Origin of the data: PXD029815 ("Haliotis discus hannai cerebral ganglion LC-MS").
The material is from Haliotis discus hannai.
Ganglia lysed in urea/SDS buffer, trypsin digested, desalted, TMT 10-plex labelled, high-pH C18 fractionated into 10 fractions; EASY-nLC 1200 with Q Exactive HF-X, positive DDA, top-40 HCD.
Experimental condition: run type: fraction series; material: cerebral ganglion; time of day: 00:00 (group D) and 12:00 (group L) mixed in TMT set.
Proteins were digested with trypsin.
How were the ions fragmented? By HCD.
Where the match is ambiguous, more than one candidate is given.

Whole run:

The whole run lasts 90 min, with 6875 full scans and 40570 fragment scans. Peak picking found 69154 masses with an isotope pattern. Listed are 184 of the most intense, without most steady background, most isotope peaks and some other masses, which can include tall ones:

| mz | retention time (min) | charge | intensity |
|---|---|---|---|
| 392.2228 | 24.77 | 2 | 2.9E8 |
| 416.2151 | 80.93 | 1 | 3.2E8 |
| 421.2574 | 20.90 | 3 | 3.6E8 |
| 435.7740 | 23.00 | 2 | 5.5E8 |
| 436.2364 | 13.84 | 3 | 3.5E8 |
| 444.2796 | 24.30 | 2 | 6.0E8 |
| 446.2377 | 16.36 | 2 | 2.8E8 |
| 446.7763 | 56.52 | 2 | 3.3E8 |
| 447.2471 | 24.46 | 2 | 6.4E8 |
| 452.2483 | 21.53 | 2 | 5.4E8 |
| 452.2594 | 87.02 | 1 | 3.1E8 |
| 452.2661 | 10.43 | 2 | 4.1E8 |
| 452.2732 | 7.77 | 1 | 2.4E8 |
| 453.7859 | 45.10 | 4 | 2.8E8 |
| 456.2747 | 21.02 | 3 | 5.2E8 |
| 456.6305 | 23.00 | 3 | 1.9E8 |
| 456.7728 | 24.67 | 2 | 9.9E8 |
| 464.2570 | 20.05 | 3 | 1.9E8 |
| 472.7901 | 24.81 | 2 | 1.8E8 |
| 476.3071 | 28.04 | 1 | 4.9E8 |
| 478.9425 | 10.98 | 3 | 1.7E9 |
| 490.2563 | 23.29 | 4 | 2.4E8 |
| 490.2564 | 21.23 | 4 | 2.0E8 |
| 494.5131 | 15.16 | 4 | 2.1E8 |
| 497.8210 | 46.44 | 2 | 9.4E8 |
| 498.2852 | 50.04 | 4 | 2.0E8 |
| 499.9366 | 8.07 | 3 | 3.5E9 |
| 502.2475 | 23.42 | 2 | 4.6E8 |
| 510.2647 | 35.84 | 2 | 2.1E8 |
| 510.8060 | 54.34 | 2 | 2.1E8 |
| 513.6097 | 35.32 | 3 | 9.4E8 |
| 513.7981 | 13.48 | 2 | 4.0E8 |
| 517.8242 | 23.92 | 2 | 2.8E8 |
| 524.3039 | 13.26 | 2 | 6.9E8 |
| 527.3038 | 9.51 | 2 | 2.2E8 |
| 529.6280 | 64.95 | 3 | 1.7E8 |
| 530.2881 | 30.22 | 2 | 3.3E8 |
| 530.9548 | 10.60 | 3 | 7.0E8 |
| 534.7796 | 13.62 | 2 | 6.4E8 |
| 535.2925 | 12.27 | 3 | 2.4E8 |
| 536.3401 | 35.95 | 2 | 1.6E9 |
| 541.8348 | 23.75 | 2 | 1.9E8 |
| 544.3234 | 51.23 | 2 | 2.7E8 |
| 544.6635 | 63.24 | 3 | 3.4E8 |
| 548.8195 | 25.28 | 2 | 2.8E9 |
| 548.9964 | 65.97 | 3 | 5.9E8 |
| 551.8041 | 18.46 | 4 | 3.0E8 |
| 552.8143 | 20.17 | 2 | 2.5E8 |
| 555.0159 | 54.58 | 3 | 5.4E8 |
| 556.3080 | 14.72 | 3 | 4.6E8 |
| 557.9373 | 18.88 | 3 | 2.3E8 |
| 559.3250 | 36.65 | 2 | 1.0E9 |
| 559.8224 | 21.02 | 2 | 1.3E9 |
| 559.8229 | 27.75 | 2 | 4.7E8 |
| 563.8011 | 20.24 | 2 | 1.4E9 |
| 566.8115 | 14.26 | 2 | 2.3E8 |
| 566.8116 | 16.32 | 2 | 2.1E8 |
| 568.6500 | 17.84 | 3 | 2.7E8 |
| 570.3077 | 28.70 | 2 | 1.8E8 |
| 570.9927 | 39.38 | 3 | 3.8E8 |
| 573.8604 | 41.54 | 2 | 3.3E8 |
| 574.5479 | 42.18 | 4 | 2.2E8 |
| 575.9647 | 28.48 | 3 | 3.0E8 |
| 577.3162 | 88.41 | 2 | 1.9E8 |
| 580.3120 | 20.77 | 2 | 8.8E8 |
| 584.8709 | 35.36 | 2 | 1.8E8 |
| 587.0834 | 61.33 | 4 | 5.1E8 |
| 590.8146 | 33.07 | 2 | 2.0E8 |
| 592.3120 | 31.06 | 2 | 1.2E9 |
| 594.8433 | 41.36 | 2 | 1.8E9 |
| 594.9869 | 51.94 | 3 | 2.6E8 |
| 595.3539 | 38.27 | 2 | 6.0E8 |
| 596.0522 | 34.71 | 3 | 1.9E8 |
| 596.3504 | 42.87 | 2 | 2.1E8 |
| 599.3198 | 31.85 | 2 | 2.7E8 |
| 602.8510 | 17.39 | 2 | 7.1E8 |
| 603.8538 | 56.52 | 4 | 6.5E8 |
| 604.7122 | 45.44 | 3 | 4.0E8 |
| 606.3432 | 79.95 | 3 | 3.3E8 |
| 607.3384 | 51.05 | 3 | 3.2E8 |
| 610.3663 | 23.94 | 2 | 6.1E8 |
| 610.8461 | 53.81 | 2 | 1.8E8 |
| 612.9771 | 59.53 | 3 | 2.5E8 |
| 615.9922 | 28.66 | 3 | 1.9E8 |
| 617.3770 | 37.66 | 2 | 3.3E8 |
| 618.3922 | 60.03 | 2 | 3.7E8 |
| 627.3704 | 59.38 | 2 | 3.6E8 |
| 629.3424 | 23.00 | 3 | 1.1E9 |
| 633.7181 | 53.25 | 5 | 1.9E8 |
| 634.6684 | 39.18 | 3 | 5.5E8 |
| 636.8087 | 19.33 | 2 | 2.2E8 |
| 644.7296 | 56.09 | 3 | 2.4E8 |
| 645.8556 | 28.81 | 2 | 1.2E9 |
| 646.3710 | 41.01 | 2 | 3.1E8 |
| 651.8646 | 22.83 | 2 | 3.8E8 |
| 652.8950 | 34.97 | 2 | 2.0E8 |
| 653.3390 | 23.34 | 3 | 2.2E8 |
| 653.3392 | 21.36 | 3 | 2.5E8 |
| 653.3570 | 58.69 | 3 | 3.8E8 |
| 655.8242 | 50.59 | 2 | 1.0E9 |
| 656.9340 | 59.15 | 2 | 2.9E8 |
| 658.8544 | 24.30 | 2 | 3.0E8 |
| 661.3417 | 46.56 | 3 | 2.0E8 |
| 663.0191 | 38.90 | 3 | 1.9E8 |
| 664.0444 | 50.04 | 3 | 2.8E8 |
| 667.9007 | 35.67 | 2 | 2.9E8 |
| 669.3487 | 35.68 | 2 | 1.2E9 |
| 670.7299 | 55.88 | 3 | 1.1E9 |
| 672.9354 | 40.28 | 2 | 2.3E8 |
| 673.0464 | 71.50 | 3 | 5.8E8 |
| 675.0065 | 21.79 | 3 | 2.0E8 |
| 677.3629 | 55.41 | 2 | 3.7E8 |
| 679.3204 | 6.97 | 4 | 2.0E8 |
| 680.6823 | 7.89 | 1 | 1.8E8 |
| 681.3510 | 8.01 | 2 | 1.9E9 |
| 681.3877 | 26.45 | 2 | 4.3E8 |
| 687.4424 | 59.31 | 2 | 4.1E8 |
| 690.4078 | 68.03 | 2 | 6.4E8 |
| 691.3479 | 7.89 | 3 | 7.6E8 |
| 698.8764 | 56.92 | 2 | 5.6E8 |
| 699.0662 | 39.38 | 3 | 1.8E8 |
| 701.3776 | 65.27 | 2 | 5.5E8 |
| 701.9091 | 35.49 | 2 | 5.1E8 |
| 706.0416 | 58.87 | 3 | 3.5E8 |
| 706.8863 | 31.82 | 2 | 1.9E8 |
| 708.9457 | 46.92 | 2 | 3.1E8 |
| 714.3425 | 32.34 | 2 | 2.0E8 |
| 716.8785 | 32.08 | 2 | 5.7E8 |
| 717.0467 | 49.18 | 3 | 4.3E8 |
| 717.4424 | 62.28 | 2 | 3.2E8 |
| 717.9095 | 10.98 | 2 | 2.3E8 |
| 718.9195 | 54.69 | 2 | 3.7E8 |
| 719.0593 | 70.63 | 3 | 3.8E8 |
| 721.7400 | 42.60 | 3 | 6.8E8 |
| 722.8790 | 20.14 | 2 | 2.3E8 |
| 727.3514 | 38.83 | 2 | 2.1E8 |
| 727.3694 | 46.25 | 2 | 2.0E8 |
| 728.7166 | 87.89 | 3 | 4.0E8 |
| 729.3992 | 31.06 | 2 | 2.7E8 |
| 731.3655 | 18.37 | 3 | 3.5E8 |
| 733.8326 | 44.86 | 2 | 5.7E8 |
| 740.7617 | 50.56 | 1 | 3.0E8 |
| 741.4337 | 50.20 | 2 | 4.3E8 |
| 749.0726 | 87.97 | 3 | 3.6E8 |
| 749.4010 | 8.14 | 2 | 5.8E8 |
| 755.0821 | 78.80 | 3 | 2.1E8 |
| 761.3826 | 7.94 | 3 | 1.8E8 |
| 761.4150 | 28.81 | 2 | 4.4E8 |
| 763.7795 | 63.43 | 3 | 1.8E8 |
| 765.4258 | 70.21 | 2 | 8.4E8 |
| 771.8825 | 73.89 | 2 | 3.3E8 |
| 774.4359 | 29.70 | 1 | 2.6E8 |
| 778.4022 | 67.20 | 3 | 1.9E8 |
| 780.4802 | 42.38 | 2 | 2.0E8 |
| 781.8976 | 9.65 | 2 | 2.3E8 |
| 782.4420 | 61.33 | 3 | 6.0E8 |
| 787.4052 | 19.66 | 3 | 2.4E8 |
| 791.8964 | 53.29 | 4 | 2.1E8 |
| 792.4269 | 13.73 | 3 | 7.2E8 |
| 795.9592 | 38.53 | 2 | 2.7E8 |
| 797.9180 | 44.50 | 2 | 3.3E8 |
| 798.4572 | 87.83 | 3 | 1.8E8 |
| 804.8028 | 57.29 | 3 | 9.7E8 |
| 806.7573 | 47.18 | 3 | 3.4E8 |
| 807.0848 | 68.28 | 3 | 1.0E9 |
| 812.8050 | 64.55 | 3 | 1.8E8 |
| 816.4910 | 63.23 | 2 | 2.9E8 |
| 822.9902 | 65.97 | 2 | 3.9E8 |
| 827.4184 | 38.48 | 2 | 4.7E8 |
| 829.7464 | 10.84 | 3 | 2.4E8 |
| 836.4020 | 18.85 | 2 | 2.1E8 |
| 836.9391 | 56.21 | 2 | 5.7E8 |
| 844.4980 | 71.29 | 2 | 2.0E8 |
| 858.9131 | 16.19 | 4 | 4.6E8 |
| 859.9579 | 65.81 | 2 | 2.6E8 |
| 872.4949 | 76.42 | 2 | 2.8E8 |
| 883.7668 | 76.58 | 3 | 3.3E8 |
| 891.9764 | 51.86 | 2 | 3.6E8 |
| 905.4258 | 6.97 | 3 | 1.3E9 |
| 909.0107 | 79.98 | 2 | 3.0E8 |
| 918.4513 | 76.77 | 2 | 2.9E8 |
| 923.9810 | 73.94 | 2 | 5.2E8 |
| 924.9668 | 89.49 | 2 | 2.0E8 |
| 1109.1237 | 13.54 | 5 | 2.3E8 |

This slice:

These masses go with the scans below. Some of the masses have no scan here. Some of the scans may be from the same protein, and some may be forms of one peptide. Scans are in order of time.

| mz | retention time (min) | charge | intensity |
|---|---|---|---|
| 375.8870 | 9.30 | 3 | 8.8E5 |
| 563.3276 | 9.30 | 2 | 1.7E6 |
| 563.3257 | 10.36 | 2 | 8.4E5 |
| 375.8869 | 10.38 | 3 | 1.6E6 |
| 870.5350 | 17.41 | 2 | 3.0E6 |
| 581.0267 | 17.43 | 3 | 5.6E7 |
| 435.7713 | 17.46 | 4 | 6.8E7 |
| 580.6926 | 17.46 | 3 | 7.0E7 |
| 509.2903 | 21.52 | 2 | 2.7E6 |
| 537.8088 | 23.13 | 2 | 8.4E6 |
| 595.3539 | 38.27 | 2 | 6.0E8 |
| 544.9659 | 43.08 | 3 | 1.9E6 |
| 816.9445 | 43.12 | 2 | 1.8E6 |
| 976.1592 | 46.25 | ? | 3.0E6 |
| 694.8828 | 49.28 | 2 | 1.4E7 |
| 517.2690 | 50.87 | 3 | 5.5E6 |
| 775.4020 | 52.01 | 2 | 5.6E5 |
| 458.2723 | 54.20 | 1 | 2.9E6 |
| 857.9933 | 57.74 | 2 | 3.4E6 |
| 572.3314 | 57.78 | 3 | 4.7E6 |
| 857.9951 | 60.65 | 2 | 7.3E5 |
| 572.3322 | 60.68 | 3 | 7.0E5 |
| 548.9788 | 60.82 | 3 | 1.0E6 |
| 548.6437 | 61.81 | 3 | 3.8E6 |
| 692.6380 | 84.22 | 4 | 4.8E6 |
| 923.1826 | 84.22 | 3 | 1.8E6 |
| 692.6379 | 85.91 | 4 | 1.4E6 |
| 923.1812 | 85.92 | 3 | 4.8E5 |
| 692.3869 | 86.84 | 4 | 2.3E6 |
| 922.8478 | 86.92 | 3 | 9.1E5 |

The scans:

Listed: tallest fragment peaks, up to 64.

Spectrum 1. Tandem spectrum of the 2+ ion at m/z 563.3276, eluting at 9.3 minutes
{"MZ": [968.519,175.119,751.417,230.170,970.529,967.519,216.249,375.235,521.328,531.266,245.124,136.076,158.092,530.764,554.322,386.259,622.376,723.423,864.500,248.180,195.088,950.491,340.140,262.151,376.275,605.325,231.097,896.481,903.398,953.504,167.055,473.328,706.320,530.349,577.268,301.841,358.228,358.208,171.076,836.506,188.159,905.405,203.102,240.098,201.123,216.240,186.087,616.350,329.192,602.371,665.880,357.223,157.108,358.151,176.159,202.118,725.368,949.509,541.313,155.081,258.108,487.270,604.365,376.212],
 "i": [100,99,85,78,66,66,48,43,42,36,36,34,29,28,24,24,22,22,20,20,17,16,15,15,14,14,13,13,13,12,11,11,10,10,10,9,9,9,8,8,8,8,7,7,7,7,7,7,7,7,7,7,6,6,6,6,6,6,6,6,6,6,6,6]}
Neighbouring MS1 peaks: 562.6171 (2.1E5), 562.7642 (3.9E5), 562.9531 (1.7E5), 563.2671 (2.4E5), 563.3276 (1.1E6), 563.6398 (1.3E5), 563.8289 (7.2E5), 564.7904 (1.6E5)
Fragment ions: 136.076 (Y immonium), 157.108 (y1-H2O), 158.092 (y1-NH3), 175.119 (y1), 230.170 (tag ion), 245.124 (y2-NH3), 262.151 (y2), 357.223 (y3-H2O), 358.208 (y3-NH3), 375.235 (y3), 376.212 (b4^2), 521.328 (b2), 554.322 (precursor-H2O^2), 604.365 (b3-H2O), 605.325 (y5), 622.376 (b3), 723.423 (a4), 751.417 (b4), 836.506 (a5), 864.500 (b5)
Leading candidate: YK[TMT6plex]TEISR (high)
Protein: Paramyosin (A0A286QYA2, Haliotis discus)

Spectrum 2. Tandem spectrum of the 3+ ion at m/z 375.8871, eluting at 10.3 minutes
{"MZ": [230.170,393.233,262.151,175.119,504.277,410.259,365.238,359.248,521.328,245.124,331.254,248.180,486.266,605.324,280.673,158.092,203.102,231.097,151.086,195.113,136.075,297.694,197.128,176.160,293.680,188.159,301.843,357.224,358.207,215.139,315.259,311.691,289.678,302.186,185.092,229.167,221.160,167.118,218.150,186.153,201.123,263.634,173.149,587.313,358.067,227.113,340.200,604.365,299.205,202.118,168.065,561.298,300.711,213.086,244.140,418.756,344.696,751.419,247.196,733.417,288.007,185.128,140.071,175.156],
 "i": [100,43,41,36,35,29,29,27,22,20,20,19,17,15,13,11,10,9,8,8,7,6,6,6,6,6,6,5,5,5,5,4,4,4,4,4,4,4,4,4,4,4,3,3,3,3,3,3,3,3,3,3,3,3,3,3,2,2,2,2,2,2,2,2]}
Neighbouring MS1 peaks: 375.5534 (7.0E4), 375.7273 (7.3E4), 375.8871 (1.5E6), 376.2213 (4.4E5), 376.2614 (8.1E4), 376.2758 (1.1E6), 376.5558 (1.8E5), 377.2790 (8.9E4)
Same neutral mass as scan 1, at another charge. The peaks in common include that scan's b2, b4, y1, y2 and y5.
Fragment ions: 136.075 (Y immonium), 158.092 (y1-NH3), 175.119 (y1), 230.170 (tag ion), 244.140 (y2-H2O), 245.124 (y2-NH3), 262.151 (y2), 311.691 (b3^2), 357.224 (y3-H2O), 358.207 (y3-NH3), 486.266 (y4-H2O), 504.277 (y4), 521.328 (b2), 587.313 (y5-H2O), 604.365 (b3-H2O), 605.324 (y5), 751.419 (b4)
Leading candidate: YK[TMT6plex]TEISR (very high)
Protein: Paramyosin (A0A286QYA2, Haliotis discus)

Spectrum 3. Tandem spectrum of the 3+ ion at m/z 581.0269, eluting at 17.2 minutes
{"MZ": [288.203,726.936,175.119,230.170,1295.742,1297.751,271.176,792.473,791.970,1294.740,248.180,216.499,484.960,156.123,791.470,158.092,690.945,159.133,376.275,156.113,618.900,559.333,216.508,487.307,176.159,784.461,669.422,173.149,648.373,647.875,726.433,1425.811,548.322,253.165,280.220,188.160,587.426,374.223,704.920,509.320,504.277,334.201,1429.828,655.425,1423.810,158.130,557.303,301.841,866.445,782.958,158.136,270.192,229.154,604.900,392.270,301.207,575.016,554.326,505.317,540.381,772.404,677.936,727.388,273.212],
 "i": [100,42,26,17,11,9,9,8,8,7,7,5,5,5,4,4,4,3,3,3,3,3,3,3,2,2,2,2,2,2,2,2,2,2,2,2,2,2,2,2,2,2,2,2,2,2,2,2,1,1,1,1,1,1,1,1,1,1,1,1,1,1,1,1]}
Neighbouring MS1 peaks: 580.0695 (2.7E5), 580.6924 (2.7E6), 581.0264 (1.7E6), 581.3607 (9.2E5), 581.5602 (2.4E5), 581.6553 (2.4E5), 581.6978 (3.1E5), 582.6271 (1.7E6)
Fragment ions: 158.092 (y1-NH3), 175.119 (y1), 230.170 (tag ion), 270.192 (y2-H2O), 271.176 (y2-NH3), 288.203 (y2), 504.277 (y4), 575.016 (precursor-NH3^3), 587.426 (b1), 618.900 (b4^2), 669.422 (b5^2), 726.936 (b6^2)
Leading candidate: [TMT6plex]-K[TMT6plex]K[TMT6plex]YETDIR selected as M+1 (very high)
Protein: Paramyosin (A0A286QYA2, Haliotis discus)

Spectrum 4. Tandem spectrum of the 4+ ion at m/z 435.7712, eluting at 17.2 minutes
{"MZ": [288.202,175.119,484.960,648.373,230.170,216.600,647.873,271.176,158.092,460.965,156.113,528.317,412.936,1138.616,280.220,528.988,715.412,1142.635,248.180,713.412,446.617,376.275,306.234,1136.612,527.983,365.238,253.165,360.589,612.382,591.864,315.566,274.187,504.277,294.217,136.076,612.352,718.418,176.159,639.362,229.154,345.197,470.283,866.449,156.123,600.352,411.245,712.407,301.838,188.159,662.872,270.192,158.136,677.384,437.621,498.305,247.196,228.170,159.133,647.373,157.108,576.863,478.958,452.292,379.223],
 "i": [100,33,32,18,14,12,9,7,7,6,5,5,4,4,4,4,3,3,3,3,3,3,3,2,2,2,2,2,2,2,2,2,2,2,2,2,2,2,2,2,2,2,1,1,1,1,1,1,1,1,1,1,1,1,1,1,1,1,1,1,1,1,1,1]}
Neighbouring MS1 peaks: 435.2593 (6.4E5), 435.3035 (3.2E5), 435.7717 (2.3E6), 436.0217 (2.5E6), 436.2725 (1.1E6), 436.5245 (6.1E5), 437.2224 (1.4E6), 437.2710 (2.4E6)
Fragment ions: 136.076 (Y immonium), 157.108 (y1-H2O), 158.092 (y1-NH3), 175.119 (y1), 230.170 (tag ion), 270.192 (y2-H2O), 271.176 (y2-NH3), 288.202 (y2), 294.217 (b1^2), 315.566 (b2^3), 412.936 (b4^3), 446.617 (b5^3), 484.960 (b6^3), 504.277 (y4), 718.418 (b6-NH3^2), 1136.612 (y7-NH3)
Leading candidate: [TMT6plex]-K[TMT6plex]K[TMT6plex]YETDIR (very high)
Protein: Paramyosin (A0A286QYA2, Haliotis discus)

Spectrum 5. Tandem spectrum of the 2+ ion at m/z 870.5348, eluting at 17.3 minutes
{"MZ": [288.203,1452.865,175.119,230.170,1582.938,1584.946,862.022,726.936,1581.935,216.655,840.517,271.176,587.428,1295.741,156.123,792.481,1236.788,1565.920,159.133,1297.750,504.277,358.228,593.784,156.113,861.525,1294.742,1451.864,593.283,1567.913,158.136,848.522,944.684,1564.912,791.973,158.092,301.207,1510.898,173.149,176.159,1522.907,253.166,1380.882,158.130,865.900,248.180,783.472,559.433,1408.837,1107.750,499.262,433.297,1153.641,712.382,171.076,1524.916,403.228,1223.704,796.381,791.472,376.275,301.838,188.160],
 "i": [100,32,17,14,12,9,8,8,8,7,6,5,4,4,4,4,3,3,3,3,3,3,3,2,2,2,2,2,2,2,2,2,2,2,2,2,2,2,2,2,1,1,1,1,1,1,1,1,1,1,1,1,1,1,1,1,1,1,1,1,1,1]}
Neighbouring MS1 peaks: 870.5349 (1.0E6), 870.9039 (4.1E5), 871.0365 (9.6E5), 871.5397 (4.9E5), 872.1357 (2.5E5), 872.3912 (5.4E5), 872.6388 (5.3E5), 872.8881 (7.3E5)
The same neutral mass as scan 4, in a different charge state and at about the same time. The peaks in common include scan 4's y1, y2 and y4.
Fragment ions: 158.092 (y1-NH3), 175.119 (y1), 230.170 (tag ion), 271.176 (y2-NH3), 288.203 (y2), 403.228 (y3), 504.277 (y4), 559.433 (a1), 587.428 (b1), 726.936 (b6^2), 783.472 (b7^2), 796.381 (y6), 861.525 (precursor-H2O^2), 862.022 (precursor-NH3^2), 944.684 (b2), 1107.750 (b3), 1153.641 (y7), 1236.788 (b4), 1452.865 (b6)
Leading candidate: [TMT6plex]-K[TMT6plex]K[TMT6plex]YETDIR (very high)
Protein: Paramyosin (A0A286QYA2, Haliotis discus)

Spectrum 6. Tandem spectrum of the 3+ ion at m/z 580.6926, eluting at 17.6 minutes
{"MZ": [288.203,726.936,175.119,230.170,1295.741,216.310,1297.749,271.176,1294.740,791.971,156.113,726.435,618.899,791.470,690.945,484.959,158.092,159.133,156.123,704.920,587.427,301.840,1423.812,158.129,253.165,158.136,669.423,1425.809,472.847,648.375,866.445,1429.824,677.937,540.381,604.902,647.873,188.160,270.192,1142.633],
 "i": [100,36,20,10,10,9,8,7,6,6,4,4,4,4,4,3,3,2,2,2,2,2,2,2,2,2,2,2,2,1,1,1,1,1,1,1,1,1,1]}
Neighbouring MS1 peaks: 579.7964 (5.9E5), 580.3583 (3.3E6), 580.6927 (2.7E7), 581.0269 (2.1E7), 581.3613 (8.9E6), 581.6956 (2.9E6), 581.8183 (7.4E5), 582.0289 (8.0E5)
The same neutral mass as scan 5, in a different charge state and at about the same time. Recurring here: that scan's b1, b6^2, y1 and y2.
Fragment ions: 158.092 (y1-NH3), 175.119 (y1), 230.170 (tag ion), 270.192 (y2-H2O), 271.176 (y2-NH3), 288.203 (y2), 472.847 (b2^2), 587.427 (b1), 618.899 (b4^2), 669.423 (b5^2), 726.936 (b6^2)
Leading candidate: [TMT6plex]-K[TMT6plex]K[TMT6plex]YETDIR (very high)
Protein: Paramyosin (A0A286QYA2, Haliotis discus)

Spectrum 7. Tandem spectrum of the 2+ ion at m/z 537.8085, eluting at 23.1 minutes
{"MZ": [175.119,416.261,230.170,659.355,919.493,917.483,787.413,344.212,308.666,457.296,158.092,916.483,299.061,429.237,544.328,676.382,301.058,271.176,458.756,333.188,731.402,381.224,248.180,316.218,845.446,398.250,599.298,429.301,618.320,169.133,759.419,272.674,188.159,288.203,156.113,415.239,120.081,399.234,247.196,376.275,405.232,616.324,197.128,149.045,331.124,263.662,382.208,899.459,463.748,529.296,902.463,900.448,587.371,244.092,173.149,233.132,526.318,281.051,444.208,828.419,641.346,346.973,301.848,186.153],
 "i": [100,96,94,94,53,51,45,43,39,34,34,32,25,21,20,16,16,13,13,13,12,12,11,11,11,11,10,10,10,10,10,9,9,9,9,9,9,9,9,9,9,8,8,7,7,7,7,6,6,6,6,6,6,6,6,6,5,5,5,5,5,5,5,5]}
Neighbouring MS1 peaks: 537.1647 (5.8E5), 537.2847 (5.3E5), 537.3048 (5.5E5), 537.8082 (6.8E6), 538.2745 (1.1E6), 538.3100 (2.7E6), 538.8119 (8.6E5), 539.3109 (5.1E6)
Fragment ions: 158.092 (y1-NH3), 175.119 (y1), 230.170 (tag ion), 244.092 (int. DQ), 271.176 (y2-NH3), 288.203 (y2), 316.218 (a1), 331.124 (int. SDQ), 344.212 (b1), 398.250 (y3-H2O), 399.234 (y3-NH3), 416.261 (y3), 429.301 (a2), 444.208 (int. LSDQ), 457.296 (b2), 526.318 (b3-H2O), 529.296 (precursor-NH3^2), 544.328 (b3), 618.320 (y5), 641.346 (b4-H2O), 659.355 (b4), 731.402 (y6), 759.419 (a5), 787.413 (b5)
Leading candidate: [TMT6plex]-NLSDQLR (high)
Protein: Paramyosin (A0A286QYA2, Haliotis discus)

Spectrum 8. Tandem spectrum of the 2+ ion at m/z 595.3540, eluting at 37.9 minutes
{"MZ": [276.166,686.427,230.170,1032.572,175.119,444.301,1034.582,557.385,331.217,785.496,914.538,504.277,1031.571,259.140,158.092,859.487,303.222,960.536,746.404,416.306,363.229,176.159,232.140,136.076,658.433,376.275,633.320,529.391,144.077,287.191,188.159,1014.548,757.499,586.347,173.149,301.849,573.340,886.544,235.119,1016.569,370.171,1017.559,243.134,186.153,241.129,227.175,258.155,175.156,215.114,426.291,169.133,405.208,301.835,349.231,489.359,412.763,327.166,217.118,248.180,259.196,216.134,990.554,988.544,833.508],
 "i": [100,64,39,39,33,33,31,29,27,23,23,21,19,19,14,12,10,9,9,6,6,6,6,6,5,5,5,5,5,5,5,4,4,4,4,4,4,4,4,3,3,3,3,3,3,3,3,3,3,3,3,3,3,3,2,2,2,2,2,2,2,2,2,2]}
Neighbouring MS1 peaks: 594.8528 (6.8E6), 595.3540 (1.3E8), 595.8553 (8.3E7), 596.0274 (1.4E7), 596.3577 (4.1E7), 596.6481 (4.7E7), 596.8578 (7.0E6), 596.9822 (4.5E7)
Fragment ions: 158.092 (y1-NH3), 175.119 (y1), 227.175 (int. LI), 230.170 (tag ion), 243.134 (int. IE), 258.155 (y2-H2O), 259.140 (y2-NH3), 276.166 (y2), 303.222 (a1), 331.217 (b1), 405.208 (y3), 416.306 (a2), 426.291 (b2-H2O), 444.301 (b2), 504.277 (y4), 529.391 (a3), 557.385 (b3), 586.347 (precursor-H2O^2), 633.320 (y5), 658.433 (a4), 686.427 (b4), 746.404 (y6), 757.499 (a5), 785.496 (b5), 859.487 (y7), 886.544 (a6), 914.538 (b6)
Leading candidate: [TMT6plex]-TLIEVETR (very high)
Protein: Paramyosin (A0A286QYA2, Haliotis discus)

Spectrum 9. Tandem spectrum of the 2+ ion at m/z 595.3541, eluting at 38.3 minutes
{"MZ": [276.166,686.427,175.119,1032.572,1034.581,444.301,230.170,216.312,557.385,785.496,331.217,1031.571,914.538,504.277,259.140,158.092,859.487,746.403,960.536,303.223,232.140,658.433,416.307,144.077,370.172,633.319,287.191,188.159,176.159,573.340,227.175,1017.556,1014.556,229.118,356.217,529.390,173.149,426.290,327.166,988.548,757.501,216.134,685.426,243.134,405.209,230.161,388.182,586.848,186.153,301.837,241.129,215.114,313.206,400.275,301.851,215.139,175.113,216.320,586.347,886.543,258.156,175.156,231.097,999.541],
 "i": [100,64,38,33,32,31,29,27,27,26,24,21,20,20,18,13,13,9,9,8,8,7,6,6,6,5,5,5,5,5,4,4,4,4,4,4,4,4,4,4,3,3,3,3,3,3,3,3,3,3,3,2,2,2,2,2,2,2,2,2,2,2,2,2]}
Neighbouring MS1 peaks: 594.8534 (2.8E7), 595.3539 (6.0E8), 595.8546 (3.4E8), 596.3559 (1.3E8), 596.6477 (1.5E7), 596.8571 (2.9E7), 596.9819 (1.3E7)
Same precursor as scan 8 and at about the same time. Recurring here: that scan's b6, y1, y2, y3, y4, y5, y6 and y7.
Fragment ions: 158.092 (y1-NH3), 175.119 (y1), 215.139 (int. IE-CO), 227.175 (int. LI), 229.118 (int. EV), 230.170 (tag ion), 231.097 (int. ET), 243.134 (int. IE), 258.156 (y2-H2O), 259.140 (y2-NH3), 276.166 (y2), 303.223 (a1), 331.217 (b1), 356.217 (int. LIE), 388.182 (y3-NH3), 405.209 (y3), 416.307 (a2), 426.290 (b2-H2O), 444.301 (b2), 504.277 (y4), 529.390 (a3), 557.385 (b3), 586.347 (precursor-H2O^2), 586.848 (precursor-H2O^2 iso1), 633.319 (y5), 658.433 (a4), 686.427 (b4), 746.403 (y6), 757.501 (a5), 785.496 (b5), 859.487 (y7), 886.543 (a6), 914.538 (b6)
Leading candidate: [TMT6plex]-TLIEVETR (very high)
Protein: Paramyosin (A0A286QYA2, Haliotis discus)

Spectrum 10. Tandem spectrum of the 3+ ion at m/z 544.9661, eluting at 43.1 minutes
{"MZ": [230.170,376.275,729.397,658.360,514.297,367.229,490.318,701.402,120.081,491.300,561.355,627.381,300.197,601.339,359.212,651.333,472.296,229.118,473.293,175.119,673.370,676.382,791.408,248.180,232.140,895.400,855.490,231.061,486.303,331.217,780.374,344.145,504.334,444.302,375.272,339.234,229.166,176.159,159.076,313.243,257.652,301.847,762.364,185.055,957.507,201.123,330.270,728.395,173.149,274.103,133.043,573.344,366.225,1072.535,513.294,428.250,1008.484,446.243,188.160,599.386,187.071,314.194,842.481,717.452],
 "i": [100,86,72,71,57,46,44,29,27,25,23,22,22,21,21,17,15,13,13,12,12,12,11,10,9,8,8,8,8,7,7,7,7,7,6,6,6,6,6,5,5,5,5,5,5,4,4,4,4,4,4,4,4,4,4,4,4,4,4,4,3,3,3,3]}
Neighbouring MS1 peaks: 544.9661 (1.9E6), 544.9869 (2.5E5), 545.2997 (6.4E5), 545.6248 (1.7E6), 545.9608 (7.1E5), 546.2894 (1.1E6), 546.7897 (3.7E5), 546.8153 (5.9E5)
Fragment ions: 159.076 (int. EG-CO), 187.071 (int. EG), 201.123 (int. LD-CO), 229.118 (int. LD), 230.170 (tag ion), 231.061 (int. DN[Deamidated]), 331.217 (a1), 344.145 (int. LDN[Deamidated]), 359.212 (b1), 376.275 (y1), 444.302 (a2), 472.296 (b2), 473.293 (y2-NH3), 490.318 (y2), 561.355 (y3), 573.344 (a3), 601.339 (b3), 658.360 (b4), 676.382 (y4), 701.402 (a5), 729.397 (b5), 791.408 (y5), 842.481 (b6), 957.507 (b7), 1072.535 (b8)
Leading candidate: [TMT6plex]-ELEGALDN[Deamidated]ANK[TMT6plex] (very high)
Protein: Paramyosin (A0A286QYA2, Haliotis discus)

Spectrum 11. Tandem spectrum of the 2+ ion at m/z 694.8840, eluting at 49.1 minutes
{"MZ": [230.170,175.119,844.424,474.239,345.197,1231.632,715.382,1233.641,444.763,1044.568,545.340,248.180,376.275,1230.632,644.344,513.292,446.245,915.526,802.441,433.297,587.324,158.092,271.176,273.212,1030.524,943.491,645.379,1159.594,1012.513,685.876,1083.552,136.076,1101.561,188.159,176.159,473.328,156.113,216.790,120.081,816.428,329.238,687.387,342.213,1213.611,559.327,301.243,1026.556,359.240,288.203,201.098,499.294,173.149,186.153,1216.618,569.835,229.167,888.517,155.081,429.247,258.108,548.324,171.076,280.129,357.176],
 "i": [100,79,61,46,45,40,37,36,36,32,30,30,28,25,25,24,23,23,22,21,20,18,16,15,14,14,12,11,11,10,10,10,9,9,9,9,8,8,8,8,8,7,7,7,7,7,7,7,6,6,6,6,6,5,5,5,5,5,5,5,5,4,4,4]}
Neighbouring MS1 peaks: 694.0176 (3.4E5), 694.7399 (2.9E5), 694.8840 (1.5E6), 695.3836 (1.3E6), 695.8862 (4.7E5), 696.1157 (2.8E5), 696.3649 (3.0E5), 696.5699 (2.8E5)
Fragment ions: 158.092 (y1-NH3), 175.119 (y1), 230.170 (tag ion), 258.108 (int. GAE), 271.176 (y2-NH3), 288.203 (y2), 342.213 (y3-NH3), 345.197 (b1), 357.176 (int. GAEV), 359.240 (y3), 429.247 (y4-NH3), 446.245 (a2), 474.239 (b2), 545.340 (y5), 559.327 (a3), 587.324 (b3), 644.344 (b4), 685.876 (precursor-H2O^2), 687.387 (a5), 715.382 (b5), 802.441 (y8), 816.428 (a6), 844.424 (b6), 915.526 (y9), 943.491 (b7), 1012.513 (b8-H2O), 1026.556 (y10-H2O), 1030.524 (b8), 1044.568 (y10), 1083.552 (b9-H2O), 1101.561 (b9)
Leading candidate: [TMT6plex]-DELGAEVSALR (very high)
Protein: Paramyosin (A0A286QYA2, Haliotis discus)

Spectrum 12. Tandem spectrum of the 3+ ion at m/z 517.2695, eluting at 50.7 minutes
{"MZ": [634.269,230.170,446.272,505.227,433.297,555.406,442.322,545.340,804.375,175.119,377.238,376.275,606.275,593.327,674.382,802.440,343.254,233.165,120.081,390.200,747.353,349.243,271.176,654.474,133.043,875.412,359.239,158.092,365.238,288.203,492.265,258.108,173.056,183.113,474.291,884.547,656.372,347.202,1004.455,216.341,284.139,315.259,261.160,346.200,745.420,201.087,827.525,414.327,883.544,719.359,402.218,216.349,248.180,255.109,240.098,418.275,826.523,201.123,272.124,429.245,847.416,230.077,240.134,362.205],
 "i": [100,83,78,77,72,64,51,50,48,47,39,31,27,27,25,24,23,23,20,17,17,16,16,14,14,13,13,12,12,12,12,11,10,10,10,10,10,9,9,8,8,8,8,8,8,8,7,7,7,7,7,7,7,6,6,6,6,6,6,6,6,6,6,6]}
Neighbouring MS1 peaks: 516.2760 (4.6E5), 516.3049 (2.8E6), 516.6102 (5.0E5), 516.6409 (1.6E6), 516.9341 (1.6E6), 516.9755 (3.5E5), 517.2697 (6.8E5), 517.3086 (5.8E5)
Fragment ions: 133.043 (C(cam) immonium), 158.092 (y1-NH3), 175.119 (y1), 201.087 (int. AE), 230.170 (tag ion), 240.098 (int. GAE-H2O), 258.108 (int. GAE), 271.176 (y2-NH3), 288.203 (y2), 359.239 (y3), 362.205 (a1), 390.200 (b1), 429.245 (y4-NH3), 446.272 (y4), 505.227 (b2), 545.340 (y5), 606.275 (a3), 634.269 (b3), 656.372 (y6-H2O), 674.382 (y6), 719.359 (a4), 745.420 (y7), 747.353 (b4), 802.440 (y8), 804.375 (b5), 847.416 (a6), 875.412 (b6), 1004.455 (b7)
Leading candidate: [TMT6plex]-C[Carbamidomethyl]DELGAEVSALR selected as M+1 (very high)
Protein: Paramyosin (A0A286QYA2, Haliotis discus)

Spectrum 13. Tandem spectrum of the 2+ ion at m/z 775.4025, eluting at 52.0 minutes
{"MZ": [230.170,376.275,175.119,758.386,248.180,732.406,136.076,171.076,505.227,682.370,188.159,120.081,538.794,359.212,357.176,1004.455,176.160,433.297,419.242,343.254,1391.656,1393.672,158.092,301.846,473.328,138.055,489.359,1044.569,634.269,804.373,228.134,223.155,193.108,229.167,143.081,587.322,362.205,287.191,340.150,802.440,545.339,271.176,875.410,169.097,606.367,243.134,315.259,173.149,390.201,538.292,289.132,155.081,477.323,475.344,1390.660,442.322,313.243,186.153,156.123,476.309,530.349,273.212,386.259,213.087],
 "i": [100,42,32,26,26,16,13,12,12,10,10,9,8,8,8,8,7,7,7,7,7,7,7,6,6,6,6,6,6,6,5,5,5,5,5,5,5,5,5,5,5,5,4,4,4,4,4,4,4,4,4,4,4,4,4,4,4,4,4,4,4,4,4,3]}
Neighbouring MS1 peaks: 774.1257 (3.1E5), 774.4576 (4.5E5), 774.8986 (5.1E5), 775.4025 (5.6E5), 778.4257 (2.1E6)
Fragment ions: 158.092 (y1-NH3), 175.119 (y1), 230.170 (tag ion), 271.176 (y2-NH3), 362.205 (a1), 390.201 (b1), 505.227 (b2), 545.339 (y5), 634.269 (b3), 802.440 (y8), 804.373 (b5), 875.410 (b6), 1004.455 (b7), 1044.569 (y10)
Leading candidate: [TMT6plex]-C[Carbamidomethyl]DELGAEVSALR selected as M+1 (very high)
Protein: Paramyosin (A0A286QYA2, Haliotis discus)

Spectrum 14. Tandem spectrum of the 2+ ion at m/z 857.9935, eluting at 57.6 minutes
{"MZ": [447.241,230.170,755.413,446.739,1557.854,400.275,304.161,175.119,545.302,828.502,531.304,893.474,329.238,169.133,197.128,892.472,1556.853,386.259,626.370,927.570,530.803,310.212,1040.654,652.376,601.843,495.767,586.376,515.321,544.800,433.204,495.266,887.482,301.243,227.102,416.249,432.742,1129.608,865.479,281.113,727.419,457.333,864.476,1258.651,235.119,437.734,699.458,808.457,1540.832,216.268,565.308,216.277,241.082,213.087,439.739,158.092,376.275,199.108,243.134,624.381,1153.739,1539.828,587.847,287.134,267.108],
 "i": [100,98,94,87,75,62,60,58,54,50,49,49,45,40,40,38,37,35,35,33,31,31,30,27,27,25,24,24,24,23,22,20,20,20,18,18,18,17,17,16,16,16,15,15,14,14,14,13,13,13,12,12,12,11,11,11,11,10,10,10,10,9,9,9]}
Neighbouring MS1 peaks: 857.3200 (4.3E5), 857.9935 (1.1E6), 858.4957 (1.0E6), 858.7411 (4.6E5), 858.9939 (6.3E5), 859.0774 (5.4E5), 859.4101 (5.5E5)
Fragment ions: 158.092 (y1-NH3), 175.119 (y1), 230.170 (tag ion), 287.134 (y2-NH3), 304.161 (y2), 433.204 (y3), 457.333 (b2), 565.308 (y9^2), 586.376 (b3), 699.458 (b4), 808.457 (y11^2), 828.502 (b5), 887.482 (y7), 927.570 (b6), 1040.654 (b7), 1129.608 (y9), 1153.739 (b8), 1258.651 (y10)
Leading candidate: VK[TMT6plex]ELEVLLEEER (very high)
Protein: Paramyosin (A0A286QYA2, Haliotis discus)

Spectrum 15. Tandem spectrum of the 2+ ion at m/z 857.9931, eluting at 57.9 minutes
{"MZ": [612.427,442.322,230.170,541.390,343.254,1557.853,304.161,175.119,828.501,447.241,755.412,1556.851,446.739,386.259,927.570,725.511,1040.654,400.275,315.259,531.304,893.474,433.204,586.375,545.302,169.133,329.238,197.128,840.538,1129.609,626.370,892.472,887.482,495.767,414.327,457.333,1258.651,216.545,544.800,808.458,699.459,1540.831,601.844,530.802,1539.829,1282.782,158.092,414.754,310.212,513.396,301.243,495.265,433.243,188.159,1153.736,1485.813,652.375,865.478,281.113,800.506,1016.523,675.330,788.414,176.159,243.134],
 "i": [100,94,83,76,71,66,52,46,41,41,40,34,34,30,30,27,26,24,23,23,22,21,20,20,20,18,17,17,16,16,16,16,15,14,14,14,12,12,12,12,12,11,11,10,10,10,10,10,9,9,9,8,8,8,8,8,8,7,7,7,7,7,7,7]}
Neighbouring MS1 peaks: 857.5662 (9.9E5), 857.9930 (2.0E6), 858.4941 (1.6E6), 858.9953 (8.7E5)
The same precursor as scan 14 and at about the same time. Shared peaks include scan 14's b8, y1, y2, y3, y7, y9, y10 and y11^2.
Fragment ions: 158.092 (y1-NH3), 175.119 (y1), 230.170 (tag ion), 304.161 (y2), 433.204 (y3), 457.333 (b2), 586.375 (b3), 675.330 (y5), 699.459 (b4), 788.414 (y6), 800.506 (a5), 808.458 (y11^2), 828.501 (b5), 887.482 (y7), 927.570 (b6), 1016.523 (y8), 1040.654 (b7), 1129.609 (y9), 1153.736 (b8), 1258.651 (y10), 1282.782 (b9)
Leading candidate: VK[TMT6plex]ELEVLLEEER (very high)
Protein: Paramyosin (A0A286QYA2, Haliotis discus)

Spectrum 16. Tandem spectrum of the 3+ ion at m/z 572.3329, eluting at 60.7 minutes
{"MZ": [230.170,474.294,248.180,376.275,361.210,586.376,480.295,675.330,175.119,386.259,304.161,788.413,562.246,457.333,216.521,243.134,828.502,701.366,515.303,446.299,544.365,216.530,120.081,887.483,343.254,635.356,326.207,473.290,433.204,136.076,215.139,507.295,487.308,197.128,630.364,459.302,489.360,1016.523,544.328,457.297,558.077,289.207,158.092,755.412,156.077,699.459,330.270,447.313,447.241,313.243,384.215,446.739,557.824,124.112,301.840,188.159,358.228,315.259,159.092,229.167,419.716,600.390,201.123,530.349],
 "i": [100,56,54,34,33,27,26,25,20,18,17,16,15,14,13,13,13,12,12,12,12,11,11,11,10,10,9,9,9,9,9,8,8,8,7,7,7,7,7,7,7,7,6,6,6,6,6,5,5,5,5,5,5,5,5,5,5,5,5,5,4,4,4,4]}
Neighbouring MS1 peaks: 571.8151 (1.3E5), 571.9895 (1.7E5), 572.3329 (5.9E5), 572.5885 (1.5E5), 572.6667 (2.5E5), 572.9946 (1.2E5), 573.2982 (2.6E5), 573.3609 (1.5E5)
The same neutral mass as scan 14, at another charge, but 3 min later. Recurring here: scan 14's b2, b3, b4, b5, y1, y2, y3 and y7.
Fragment ions: 158.092 (y1-NH3), 175.119 (y1), 229.167 (b2^2), 230.170 (tag ion), 304.161 (y2), 433.204 (y3), 457.333 (b2), 562.246 (y4), 586.376 (b3), 600.390 (int. K[TMT6plex]EL), 675.330 (y5), 699.459 (b4), 788.413 (y6), 828.502 (b5), 887.483 (y7), 1016.523 (y8)
Leading candidate: VK[TMT6plex]ELEVLLEEER (very high)
Protein: Paramyosin (A0A286QYA2, Haliotis discus)

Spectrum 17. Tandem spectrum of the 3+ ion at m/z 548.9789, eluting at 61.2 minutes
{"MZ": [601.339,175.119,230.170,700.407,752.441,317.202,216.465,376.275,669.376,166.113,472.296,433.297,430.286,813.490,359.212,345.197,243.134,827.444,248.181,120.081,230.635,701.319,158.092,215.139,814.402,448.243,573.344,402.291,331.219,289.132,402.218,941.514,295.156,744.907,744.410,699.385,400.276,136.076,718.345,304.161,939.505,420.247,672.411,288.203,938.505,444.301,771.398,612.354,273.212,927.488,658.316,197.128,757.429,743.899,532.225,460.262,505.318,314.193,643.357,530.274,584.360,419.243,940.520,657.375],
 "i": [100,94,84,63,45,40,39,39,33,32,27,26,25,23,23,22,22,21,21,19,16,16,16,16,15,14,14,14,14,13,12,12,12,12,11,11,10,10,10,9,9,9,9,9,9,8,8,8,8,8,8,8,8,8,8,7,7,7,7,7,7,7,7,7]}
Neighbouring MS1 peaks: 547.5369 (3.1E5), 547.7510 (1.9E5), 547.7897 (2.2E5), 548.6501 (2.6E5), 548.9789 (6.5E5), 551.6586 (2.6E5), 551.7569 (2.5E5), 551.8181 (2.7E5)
Fragment ions: 158.092 (y1-NH3), 166.113 (y2^2), 175.119 (y1), 215.139 (int. LE-CO), 230.170 (tag ion), 230.635 (y3^2), 243.134 (int. LE), 295.156 (y4^2), 314.193 (y2-NH3), 331.219 (y2), 359.212 (b1), 444.301 (a2), 460.262 (y3), 472.296 (b2), 573.344 (a3), 601.339 (b3), 643.357 (y10^2), 672.411 (a4), 700.407 (b4), 701.319 (y5-NH3), 718.345 (y5), 813.490 (b5), 814.402 (y6-NH3), 927.488 (y7-NH3)
Leading candidate: [TMT6plex]-ELEVLLEEERR selected as M+1 (very high)
Protein: Paramyosin (A0A286QYA2, Haliotis discus)

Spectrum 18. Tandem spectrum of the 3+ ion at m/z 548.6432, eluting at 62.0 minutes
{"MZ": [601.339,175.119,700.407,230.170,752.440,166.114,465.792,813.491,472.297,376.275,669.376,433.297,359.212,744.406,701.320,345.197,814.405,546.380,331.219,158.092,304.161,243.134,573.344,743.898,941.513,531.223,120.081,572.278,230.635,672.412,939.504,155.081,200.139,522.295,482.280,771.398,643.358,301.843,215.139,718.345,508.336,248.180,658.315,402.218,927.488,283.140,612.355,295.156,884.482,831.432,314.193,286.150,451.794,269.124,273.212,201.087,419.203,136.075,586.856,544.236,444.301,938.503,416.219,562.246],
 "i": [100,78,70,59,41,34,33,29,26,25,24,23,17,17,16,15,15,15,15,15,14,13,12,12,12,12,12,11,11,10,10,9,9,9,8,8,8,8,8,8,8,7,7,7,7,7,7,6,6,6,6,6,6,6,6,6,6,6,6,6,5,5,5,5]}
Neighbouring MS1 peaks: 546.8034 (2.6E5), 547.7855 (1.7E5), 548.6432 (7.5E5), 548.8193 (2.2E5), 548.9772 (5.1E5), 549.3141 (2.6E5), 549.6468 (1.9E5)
Fragment ions: 158.092 (y1-NH3), 166.114 (y2^2), 175.119 (y1), 215.139 (int. LE-CO), 230.170 (tag ion), 230.635 (y3^2), 243.134 (int. LE), 286.150 (y4-H2O^2), 295.156 (y4^2), 314.193 (y2-NH3), 331.219 (y2), 359.212 (b1), 416.219 (y6^2), 444.301 (a2), 472.297 (b2), 522.295 (y8^2), 544.236 (int. EEER), 572.278 (y4-NH3), 573.344 (a3), 601.339 (b3), 643.358 (y10^2), 672.412 (a4), 700.407 (b4), 701.320 (y5-NH3), 718.345 (y5), 813.491 (b5), 814.405 (y6-NH3), 831.432 (y6), 927.488 (y7-NH3)
Leading candidate: [TMT6plex]-ELEVLLEEERR (very high)
Protein: Paramyosin (A0A286QYA2, Haliotis discus)

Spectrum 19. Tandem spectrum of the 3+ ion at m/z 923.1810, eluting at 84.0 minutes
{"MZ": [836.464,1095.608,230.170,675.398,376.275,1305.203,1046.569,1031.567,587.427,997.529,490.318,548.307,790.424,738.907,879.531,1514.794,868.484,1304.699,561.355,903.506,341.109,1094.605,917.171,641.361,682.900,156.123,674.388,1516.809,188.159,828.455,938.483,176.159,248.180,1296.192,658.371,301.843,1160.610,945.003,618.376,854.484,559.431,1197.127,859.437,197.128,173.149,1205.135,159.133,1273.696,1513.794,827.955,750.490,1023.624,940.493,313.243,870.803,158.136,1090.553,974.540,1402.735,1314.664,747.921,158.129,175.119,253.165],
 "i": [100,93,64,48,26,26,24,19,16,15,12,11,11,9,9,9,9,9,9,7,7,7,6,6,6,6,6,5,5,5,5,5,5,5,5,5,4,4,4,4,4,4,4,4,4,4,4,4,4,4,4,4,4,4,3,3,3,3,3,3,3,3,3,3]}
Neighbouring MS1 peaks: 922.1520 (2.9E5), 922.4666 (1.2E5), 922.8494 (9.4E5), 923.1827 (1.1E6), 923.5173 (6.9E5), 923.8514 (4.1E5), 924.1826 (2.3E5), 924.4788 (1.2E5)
Fragment ions: 230.170 (tag ion), 376.275 (y1), 490.318 (y2), 548.307 (b5^2), 559.431 (a1), 561.355 (y3), 587.427 (b1), 658.371 (y4-NH3), 674.388 (b7-NH3^2), 675.398 (y4), 682.900 (b7^2), 738.907 (b8-NH3^2), 750.490 (b2), 790.424 (y5), 827.955 (y13-NH3^2), 828.455 (y13-NH3^2 iso1), 836.464 (y13^2), 868.484 (b10^2), 879.531 (b3), 903.506 (y6), 917.171 (precursor-NH3^3), 974.540 (y7), 1031.567 (y8), 1046.569 (b14^2), 1090.553 (y17^2), 1095.608 (b5), 1160.610 (y9), 1273.696 (y10), 1402.735 (y11)
Leading candidate: [TMT6plex]-K[TMT6plex]YETDIRELEGALDNANK[TMT6plex] selected as M+1 (very high)
Protein: Paramyosin (A0A286QYA2, Haliotis discus)

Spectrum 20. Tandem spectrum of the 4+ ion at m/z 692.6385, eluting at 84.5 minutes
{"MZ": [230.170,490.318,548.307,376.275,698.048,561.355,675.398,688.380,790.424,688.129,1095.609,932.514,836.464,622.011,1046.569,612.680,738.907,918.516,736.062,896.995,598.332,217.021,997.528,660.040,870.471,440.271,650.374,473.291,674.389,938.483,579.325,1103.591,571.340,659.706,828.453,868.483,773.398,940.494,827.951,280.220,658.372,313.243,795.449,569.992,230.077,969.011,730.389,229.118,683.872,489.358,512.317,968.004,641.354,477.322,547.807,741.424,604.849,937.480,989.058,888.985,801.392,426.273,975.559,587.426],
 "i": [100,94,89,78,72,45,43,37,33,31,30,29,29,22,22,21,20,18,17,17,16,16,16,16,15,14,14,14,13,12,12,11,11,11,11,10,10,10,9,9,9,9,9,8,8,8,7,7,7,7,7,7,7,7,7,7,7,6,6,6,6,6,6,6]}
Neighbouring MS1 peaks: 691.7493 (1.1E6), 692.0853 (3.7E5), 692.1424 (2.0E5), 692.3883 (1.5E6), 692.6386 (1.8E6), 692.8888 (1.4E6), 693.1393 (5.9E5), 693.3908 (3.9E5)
Fragment ions: 229.118 (int. DI), 230.077 (int. DN), 230.170 (tag ion), 376.275 (y1), 440.271 (b3^2), 473.291 (y2-NH3), 490.318 (y2), 512.317 (int. IREL), 548.307 (b5^2), 561.355 (y3), 579.325 (b10^3), 587.426 (b1), 598.332 (b11^3), 604.849 (b6^2), 622.011 (b12^3), 658.372 (y4-NH3), 659.706 (b13^3), 660.040 (b13^3 iso1), 674.389 (b7-NH3^2), 675.398 (y4), 688.129 (precursor-NH3^4), 688.380 (precursor-NH3^4 iso1), 698.048 (b14^3), 736.062 (b15^3), 738.907 (b8-NH3^2), 773.398 (y5-NH3), 790.424 (y5), 795.449 (b9-NH3^2), 827.951 (y13-NH3^2), 828.453 (y13-NH3^2 iso1), 836.464 (y13^2), 868.483 (b10^2), 896.995 (b11^2), 932.514 (b12^2), 989.058 (b13^2), 1046.569 (b14^2), 1095.609 (b5), 1103.591 (b15^2)
Leading candidate: [TMT6plex]-K[TMT6plex]YETDIRELEGALDNANK[TMT6plex] selected as M+1 (very high)
Protein: Paramyosin (A0A286QYA2, Haliotis discus)

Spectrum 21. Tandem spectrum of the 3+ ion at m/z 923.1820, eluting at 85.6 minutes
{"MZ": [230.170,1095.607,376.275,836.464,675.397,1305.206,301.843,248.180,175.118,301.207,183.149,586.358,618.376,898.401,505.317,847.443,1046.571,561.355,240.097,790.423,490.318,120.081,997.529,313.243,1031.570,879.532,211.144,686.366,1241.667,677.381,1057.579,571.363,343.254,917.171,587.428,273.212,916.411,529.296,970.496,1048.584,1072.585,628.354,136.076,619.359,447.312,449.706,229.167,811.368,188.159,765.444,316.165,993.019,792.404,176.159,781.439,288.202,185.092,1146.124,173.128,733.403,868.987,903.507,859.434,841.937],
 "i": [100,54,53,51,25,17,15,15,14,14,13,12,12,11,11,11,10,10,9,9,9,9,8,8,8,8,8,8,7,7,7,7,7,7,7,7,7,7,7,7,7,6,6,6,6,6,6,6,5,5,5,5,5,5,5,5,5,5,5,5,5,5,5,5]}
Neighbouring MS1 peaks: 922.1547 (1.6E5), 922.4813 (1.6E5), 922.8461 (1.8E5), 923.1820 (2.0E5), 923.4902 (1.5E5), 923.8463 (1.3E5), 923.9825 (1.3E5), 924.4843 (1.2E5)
Fragment ions: 136.076 (Y immonium), 230.170 (tag ion), 376.275 (y1), 490.318 (y2), 561.355 (y3), 587.428 (b1), 675.397 (y4), 790.423 (y5), 836.464 (y13^2), 879.532 (b3), 903.507 (y6), 917.171 (precursor-NH3^3), 1031.570 (y8), 1046.571 (b14^2), 1095.607 (b5)
Leading candidate: [TMT6plex]-K[TMT6plex]YETDIRELEGALDNANK[TMT6plex] selected as M+1 (very high)
Protein: Paramyosin (A0A286QYA2, Haliotis discus)

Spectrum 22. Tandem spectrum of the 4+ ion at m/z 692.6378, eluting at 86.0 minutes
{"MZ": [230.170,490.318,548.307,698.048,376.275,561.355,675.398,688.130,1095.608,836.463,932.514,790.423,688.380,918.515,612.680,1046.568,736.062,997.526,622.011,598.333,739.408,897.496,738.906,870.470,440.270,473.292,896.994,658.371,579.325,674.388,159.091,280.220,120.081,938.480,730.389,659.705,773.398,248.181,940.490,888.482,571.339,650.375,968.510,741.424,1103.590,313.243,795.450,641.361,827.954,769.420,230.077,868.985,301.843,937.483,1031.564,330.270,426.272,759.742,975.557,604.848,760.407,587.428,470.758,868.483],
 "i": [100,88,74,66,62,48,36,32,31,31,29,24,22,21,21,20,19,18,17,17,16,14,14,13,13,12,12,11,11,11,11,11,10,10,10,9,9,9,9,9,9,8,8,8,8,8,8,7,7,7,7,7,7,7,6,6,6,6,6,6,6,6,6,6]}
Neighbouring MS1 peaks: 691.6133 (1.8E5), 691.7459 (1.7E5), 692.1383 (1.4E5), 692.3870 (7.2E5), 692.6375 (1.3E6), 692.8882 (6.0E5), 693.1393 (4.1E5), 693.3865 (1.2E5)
Fragment ions: 230.077 (int. DN), 230.170 (tag ion), 376.275 (y1), 440.270 (b3^2), 473.292 (y2-NH3), 490.318 (y2), 548.307 (b5^2), 561.355 (y3), 579.325 (b10^3), 587.428 (b1), 598.333 (b11^3), 604.848 (b6^2), 622.011 (b12^3), 658.371 (y4-NH3), 659.705 (b13^3), 674.388 (b7-NH3^2), 675.398 (y4), 688.130 (precursor-NH3^4), 688.380 (precursor-NH3^4 iso1), 698.048 (b14^3), 736.062 (b15^3), 738.906 (b8-NH3^2), 739.408 (b8-NH3^2 iso1), 759.742 (b16^3), 773.398 (y5-NH3), 790.423 (y5), 795.450 (b9-NH3^2), 827.954 (y13-NH3^2), 836.463 (y13^2), 868.483 (b10^2), 868.985 (b10^2 iso1), 888.482 (b11-NH3^2), 896.994 (b11^2), 897.496 (b11^2 iso1), 932.514 (b12^2), 1031.564 (y8), 1046.568 (b14^2), 1095.608 (b5), 1103.590 (b15^2)
Leading candidate: [TMT6plex]-K[TMT6plex]YETDIRELEGALDNANK[TMT6plex] selected as M+1 (very high)
Protein: Paramyosin (A0A286QYA2, Haliotis discus)

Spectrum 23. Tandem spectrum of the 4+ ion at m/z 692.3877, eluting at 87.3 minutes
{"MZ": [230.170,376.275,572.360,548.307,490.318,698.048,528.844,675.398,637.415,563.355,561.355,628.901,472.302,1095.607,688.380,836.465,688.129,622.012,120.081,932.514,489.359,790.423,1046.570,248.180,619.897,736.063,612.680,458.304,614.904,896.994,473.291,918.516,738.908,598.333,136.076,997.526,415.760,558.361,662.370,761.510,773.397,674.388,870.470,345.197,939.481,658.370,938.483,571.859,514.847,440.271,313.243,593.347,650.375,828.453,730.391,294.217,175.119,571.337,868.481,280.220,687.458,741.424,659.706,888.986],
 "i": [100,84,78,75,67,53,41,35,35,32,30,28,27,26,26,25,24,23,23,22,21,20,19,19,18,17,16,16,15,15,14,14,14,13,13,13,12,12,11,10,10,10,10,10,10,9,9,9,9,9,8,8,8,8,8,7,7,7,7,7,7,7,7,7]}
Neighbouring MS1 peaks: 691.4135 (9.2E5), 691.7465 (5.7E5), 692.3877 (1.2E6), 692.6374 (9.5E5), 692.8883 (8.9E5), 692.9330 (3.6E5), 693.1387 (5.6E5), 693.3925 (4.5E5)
Relative to scan 10, the neutral mass is about 1133.65 Da heavier. The peaks in common include scan 10's y1, y2 and y3.
Fragment ions: 136.076 (Y immonium), 230.170 (tag ion), 294.217 (b1^2), 376.275 (y1), 440.271 (b3^2), 473.291 (y2-NH3), 490.318 (y2), 548.307 (b5^2), 561.355 (y3), 598.333 (b11^3), 622.012 (b12^3), 658.370 (y4-NH3), 659.706 (b13^3), 674.388 (b7-NH3^2), 675.398 (y4), 688.129 (precursor-NH3^4), 688.380 (precursor-NH3^4 iso1), 698.048 (b14^3), 736.063 (b15^3), 738.908 (b8-NH3^2), 773.397 (y5-NH3), 790.423 (y5), 836.465 (y13^2), 868.481 (b10^2), 896.994 (b11^2), 932.514 (b12^2), 1046.570 (b14^2), 1095.607 (b5)
Leading candidate: [TMT6plex]-K[TMT6plex]YETDIRELEGALDNANK[TMT6plex] (very high)
Protein: Paramyosin (A0A286QYA2, Haliotis discus)

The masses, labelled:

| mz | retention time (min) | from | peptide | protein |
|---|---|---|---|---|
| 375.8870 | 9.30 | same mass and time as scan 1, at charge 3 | YK[TMT6plex]TEISR | Paramyosin (A0A286QYA2) |
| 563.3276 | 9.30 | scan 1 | YK[TMT6plex]TEISR | Paramyosin (A0A286QYA2) |
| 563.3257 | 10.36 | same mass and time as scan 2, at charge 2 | YK[TMT6plex]TEISR | Paramyosin (A0A286QYA2) |
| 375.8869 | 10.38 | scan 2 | YK[TMT6plex]TEISR | Paramyosin (A0A286QYA2) |
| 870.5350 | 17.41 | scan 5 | [TMT6plex]-K[TMT6plex]K[TMT6plex]YETDIR | Paramyosin (A0A286QYA2) |
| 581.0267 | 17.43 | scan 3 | [TMT6plex]-K[TMT6plex]K[TMT6plex]YETDIR selected as M+1 | Paramyosin (A0A286QYA2) |
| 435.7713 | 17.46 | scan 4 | [TMT6plex]-K[TMT6plex]K[TMT6plex]YETDIR | Paramyosin (A0A286QYA2) |
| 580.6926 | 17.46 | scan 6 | [TMT6plex]-K[TMT6plex]K[TMT6plex]YETDIR | Paramyosin (A0A286QYA2) |
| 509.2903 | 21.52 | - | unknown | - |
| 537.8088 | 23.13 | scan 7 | [TMT6plex]-NLSDQLR | Paramyosin (A0A286QYA2) |
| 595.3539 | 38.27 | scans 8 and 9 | [TMT6plex]-TLIEVETR | Paramyosin (A0A286QYA2) |
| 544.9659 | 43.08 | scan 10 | [TMT6plex]-ELEGALDN[Deamidated]ANK[TMT6plex] | Paramyosin (A0A286QYA2) |
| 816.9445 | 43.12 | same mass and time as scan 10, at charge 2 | [TMT6plex]-ELEGALDN[Deamidated]ANK[TMT6plex] | Paramyosin (A0A286QYA2) |
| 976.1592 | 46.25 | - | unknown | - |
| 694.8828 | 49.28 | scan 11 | [TMT6plex]-DELGAEVSALR | Paramyosin (A0A286QYA2) |
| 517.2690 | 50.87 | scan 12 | [TMT6plex]-C[Carbamidomethyl]DELGAEVSALR selected as M+1 | Paramyosin (A0A286QYA2) |
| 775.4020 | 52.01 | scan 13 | [TMT6plex]-C[Carbamidomethyl]DELGAEVSALR selected as M+1 | Paramyosin (A0A286QYA2) |
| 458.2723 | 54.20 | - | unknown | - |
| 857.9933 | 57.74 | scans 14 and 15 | VK[TMT6plex]ELEVLLEEER | Paramyosin (A0A286QYA2) |
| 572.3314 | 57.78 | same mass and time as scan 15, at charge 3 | VK[TMT6plex]ELEVLLEEER | Paramyosin (A0A286QYA2) |
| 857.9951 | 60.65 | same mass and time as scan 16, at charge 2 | VK[TMT6plex]ELEVLLEEER | Paramyosin (A0A286QYA2) |
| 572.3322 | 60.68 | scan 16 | VK[TMT6plex]ELEVLLEEER | Paramyosin (A0A286QYA2) |
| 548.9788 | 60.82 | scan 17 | [TMT6plex]-ELEVLLEEERR selected as M+1 | Paramyosin (A0A286QYA2) |
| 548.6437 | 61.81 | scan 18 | [TMT6plex]-ELEVLLEEERR | Paramyosin (A0A286QYA2) |
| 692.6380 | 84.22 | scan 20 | [TMT6plex]-K[TMT6plex]YETDIRELEGALDNANK[TMT6plex] selected as M+1 | Paramyosin (A0A286QYA2) |
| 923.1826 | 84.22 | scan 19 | [TMT6plex]-K[TMT6plex]YETDIRELEGALDNANK[TMT6plex] selected as M+1 | Paramyosin (A0A286QYA2) |
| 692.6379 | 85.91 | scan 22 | [TMT6plex]-K[TMT6plex]YETDIRELEGALDNANK[TMT6plex] selected as M+1 | Paramyosin (A0A286QYA2) |
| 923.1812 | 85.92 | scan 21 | [TMT6plex]-K[TMT6plex]YETDIRELEGALDNANK[TMT6plex] selected as M+1 | Paramyosin (A0A286QYA2) |
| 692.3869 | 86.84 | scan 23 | [TMT6plex]-K[TMT6plex]YETDIRELEGALDNANK[TMT6plex] | Paramyosin (A0A286QYA2) |
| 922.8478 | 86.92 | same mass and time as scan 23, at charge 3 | [TMT6plex]-K[TMT6plex]YETDIRELEGALDNANK[TMT6plex] | Paramyosin (A0A286QYA2) |

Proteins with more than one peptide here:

- Scans 1, 2, 3, 4, 5, 6, 7, 8, 9, 10, 11, 12, 13, 14, 15, 16, 17, 18, 19, 20, 21, 22 and 23: 10 peptides of Paramyosin (A0A286QYA2, Haliotis discus). These scans cover residues 382-393, 426-432, 522-536, 539-557 and 573-585 of its 860 residues.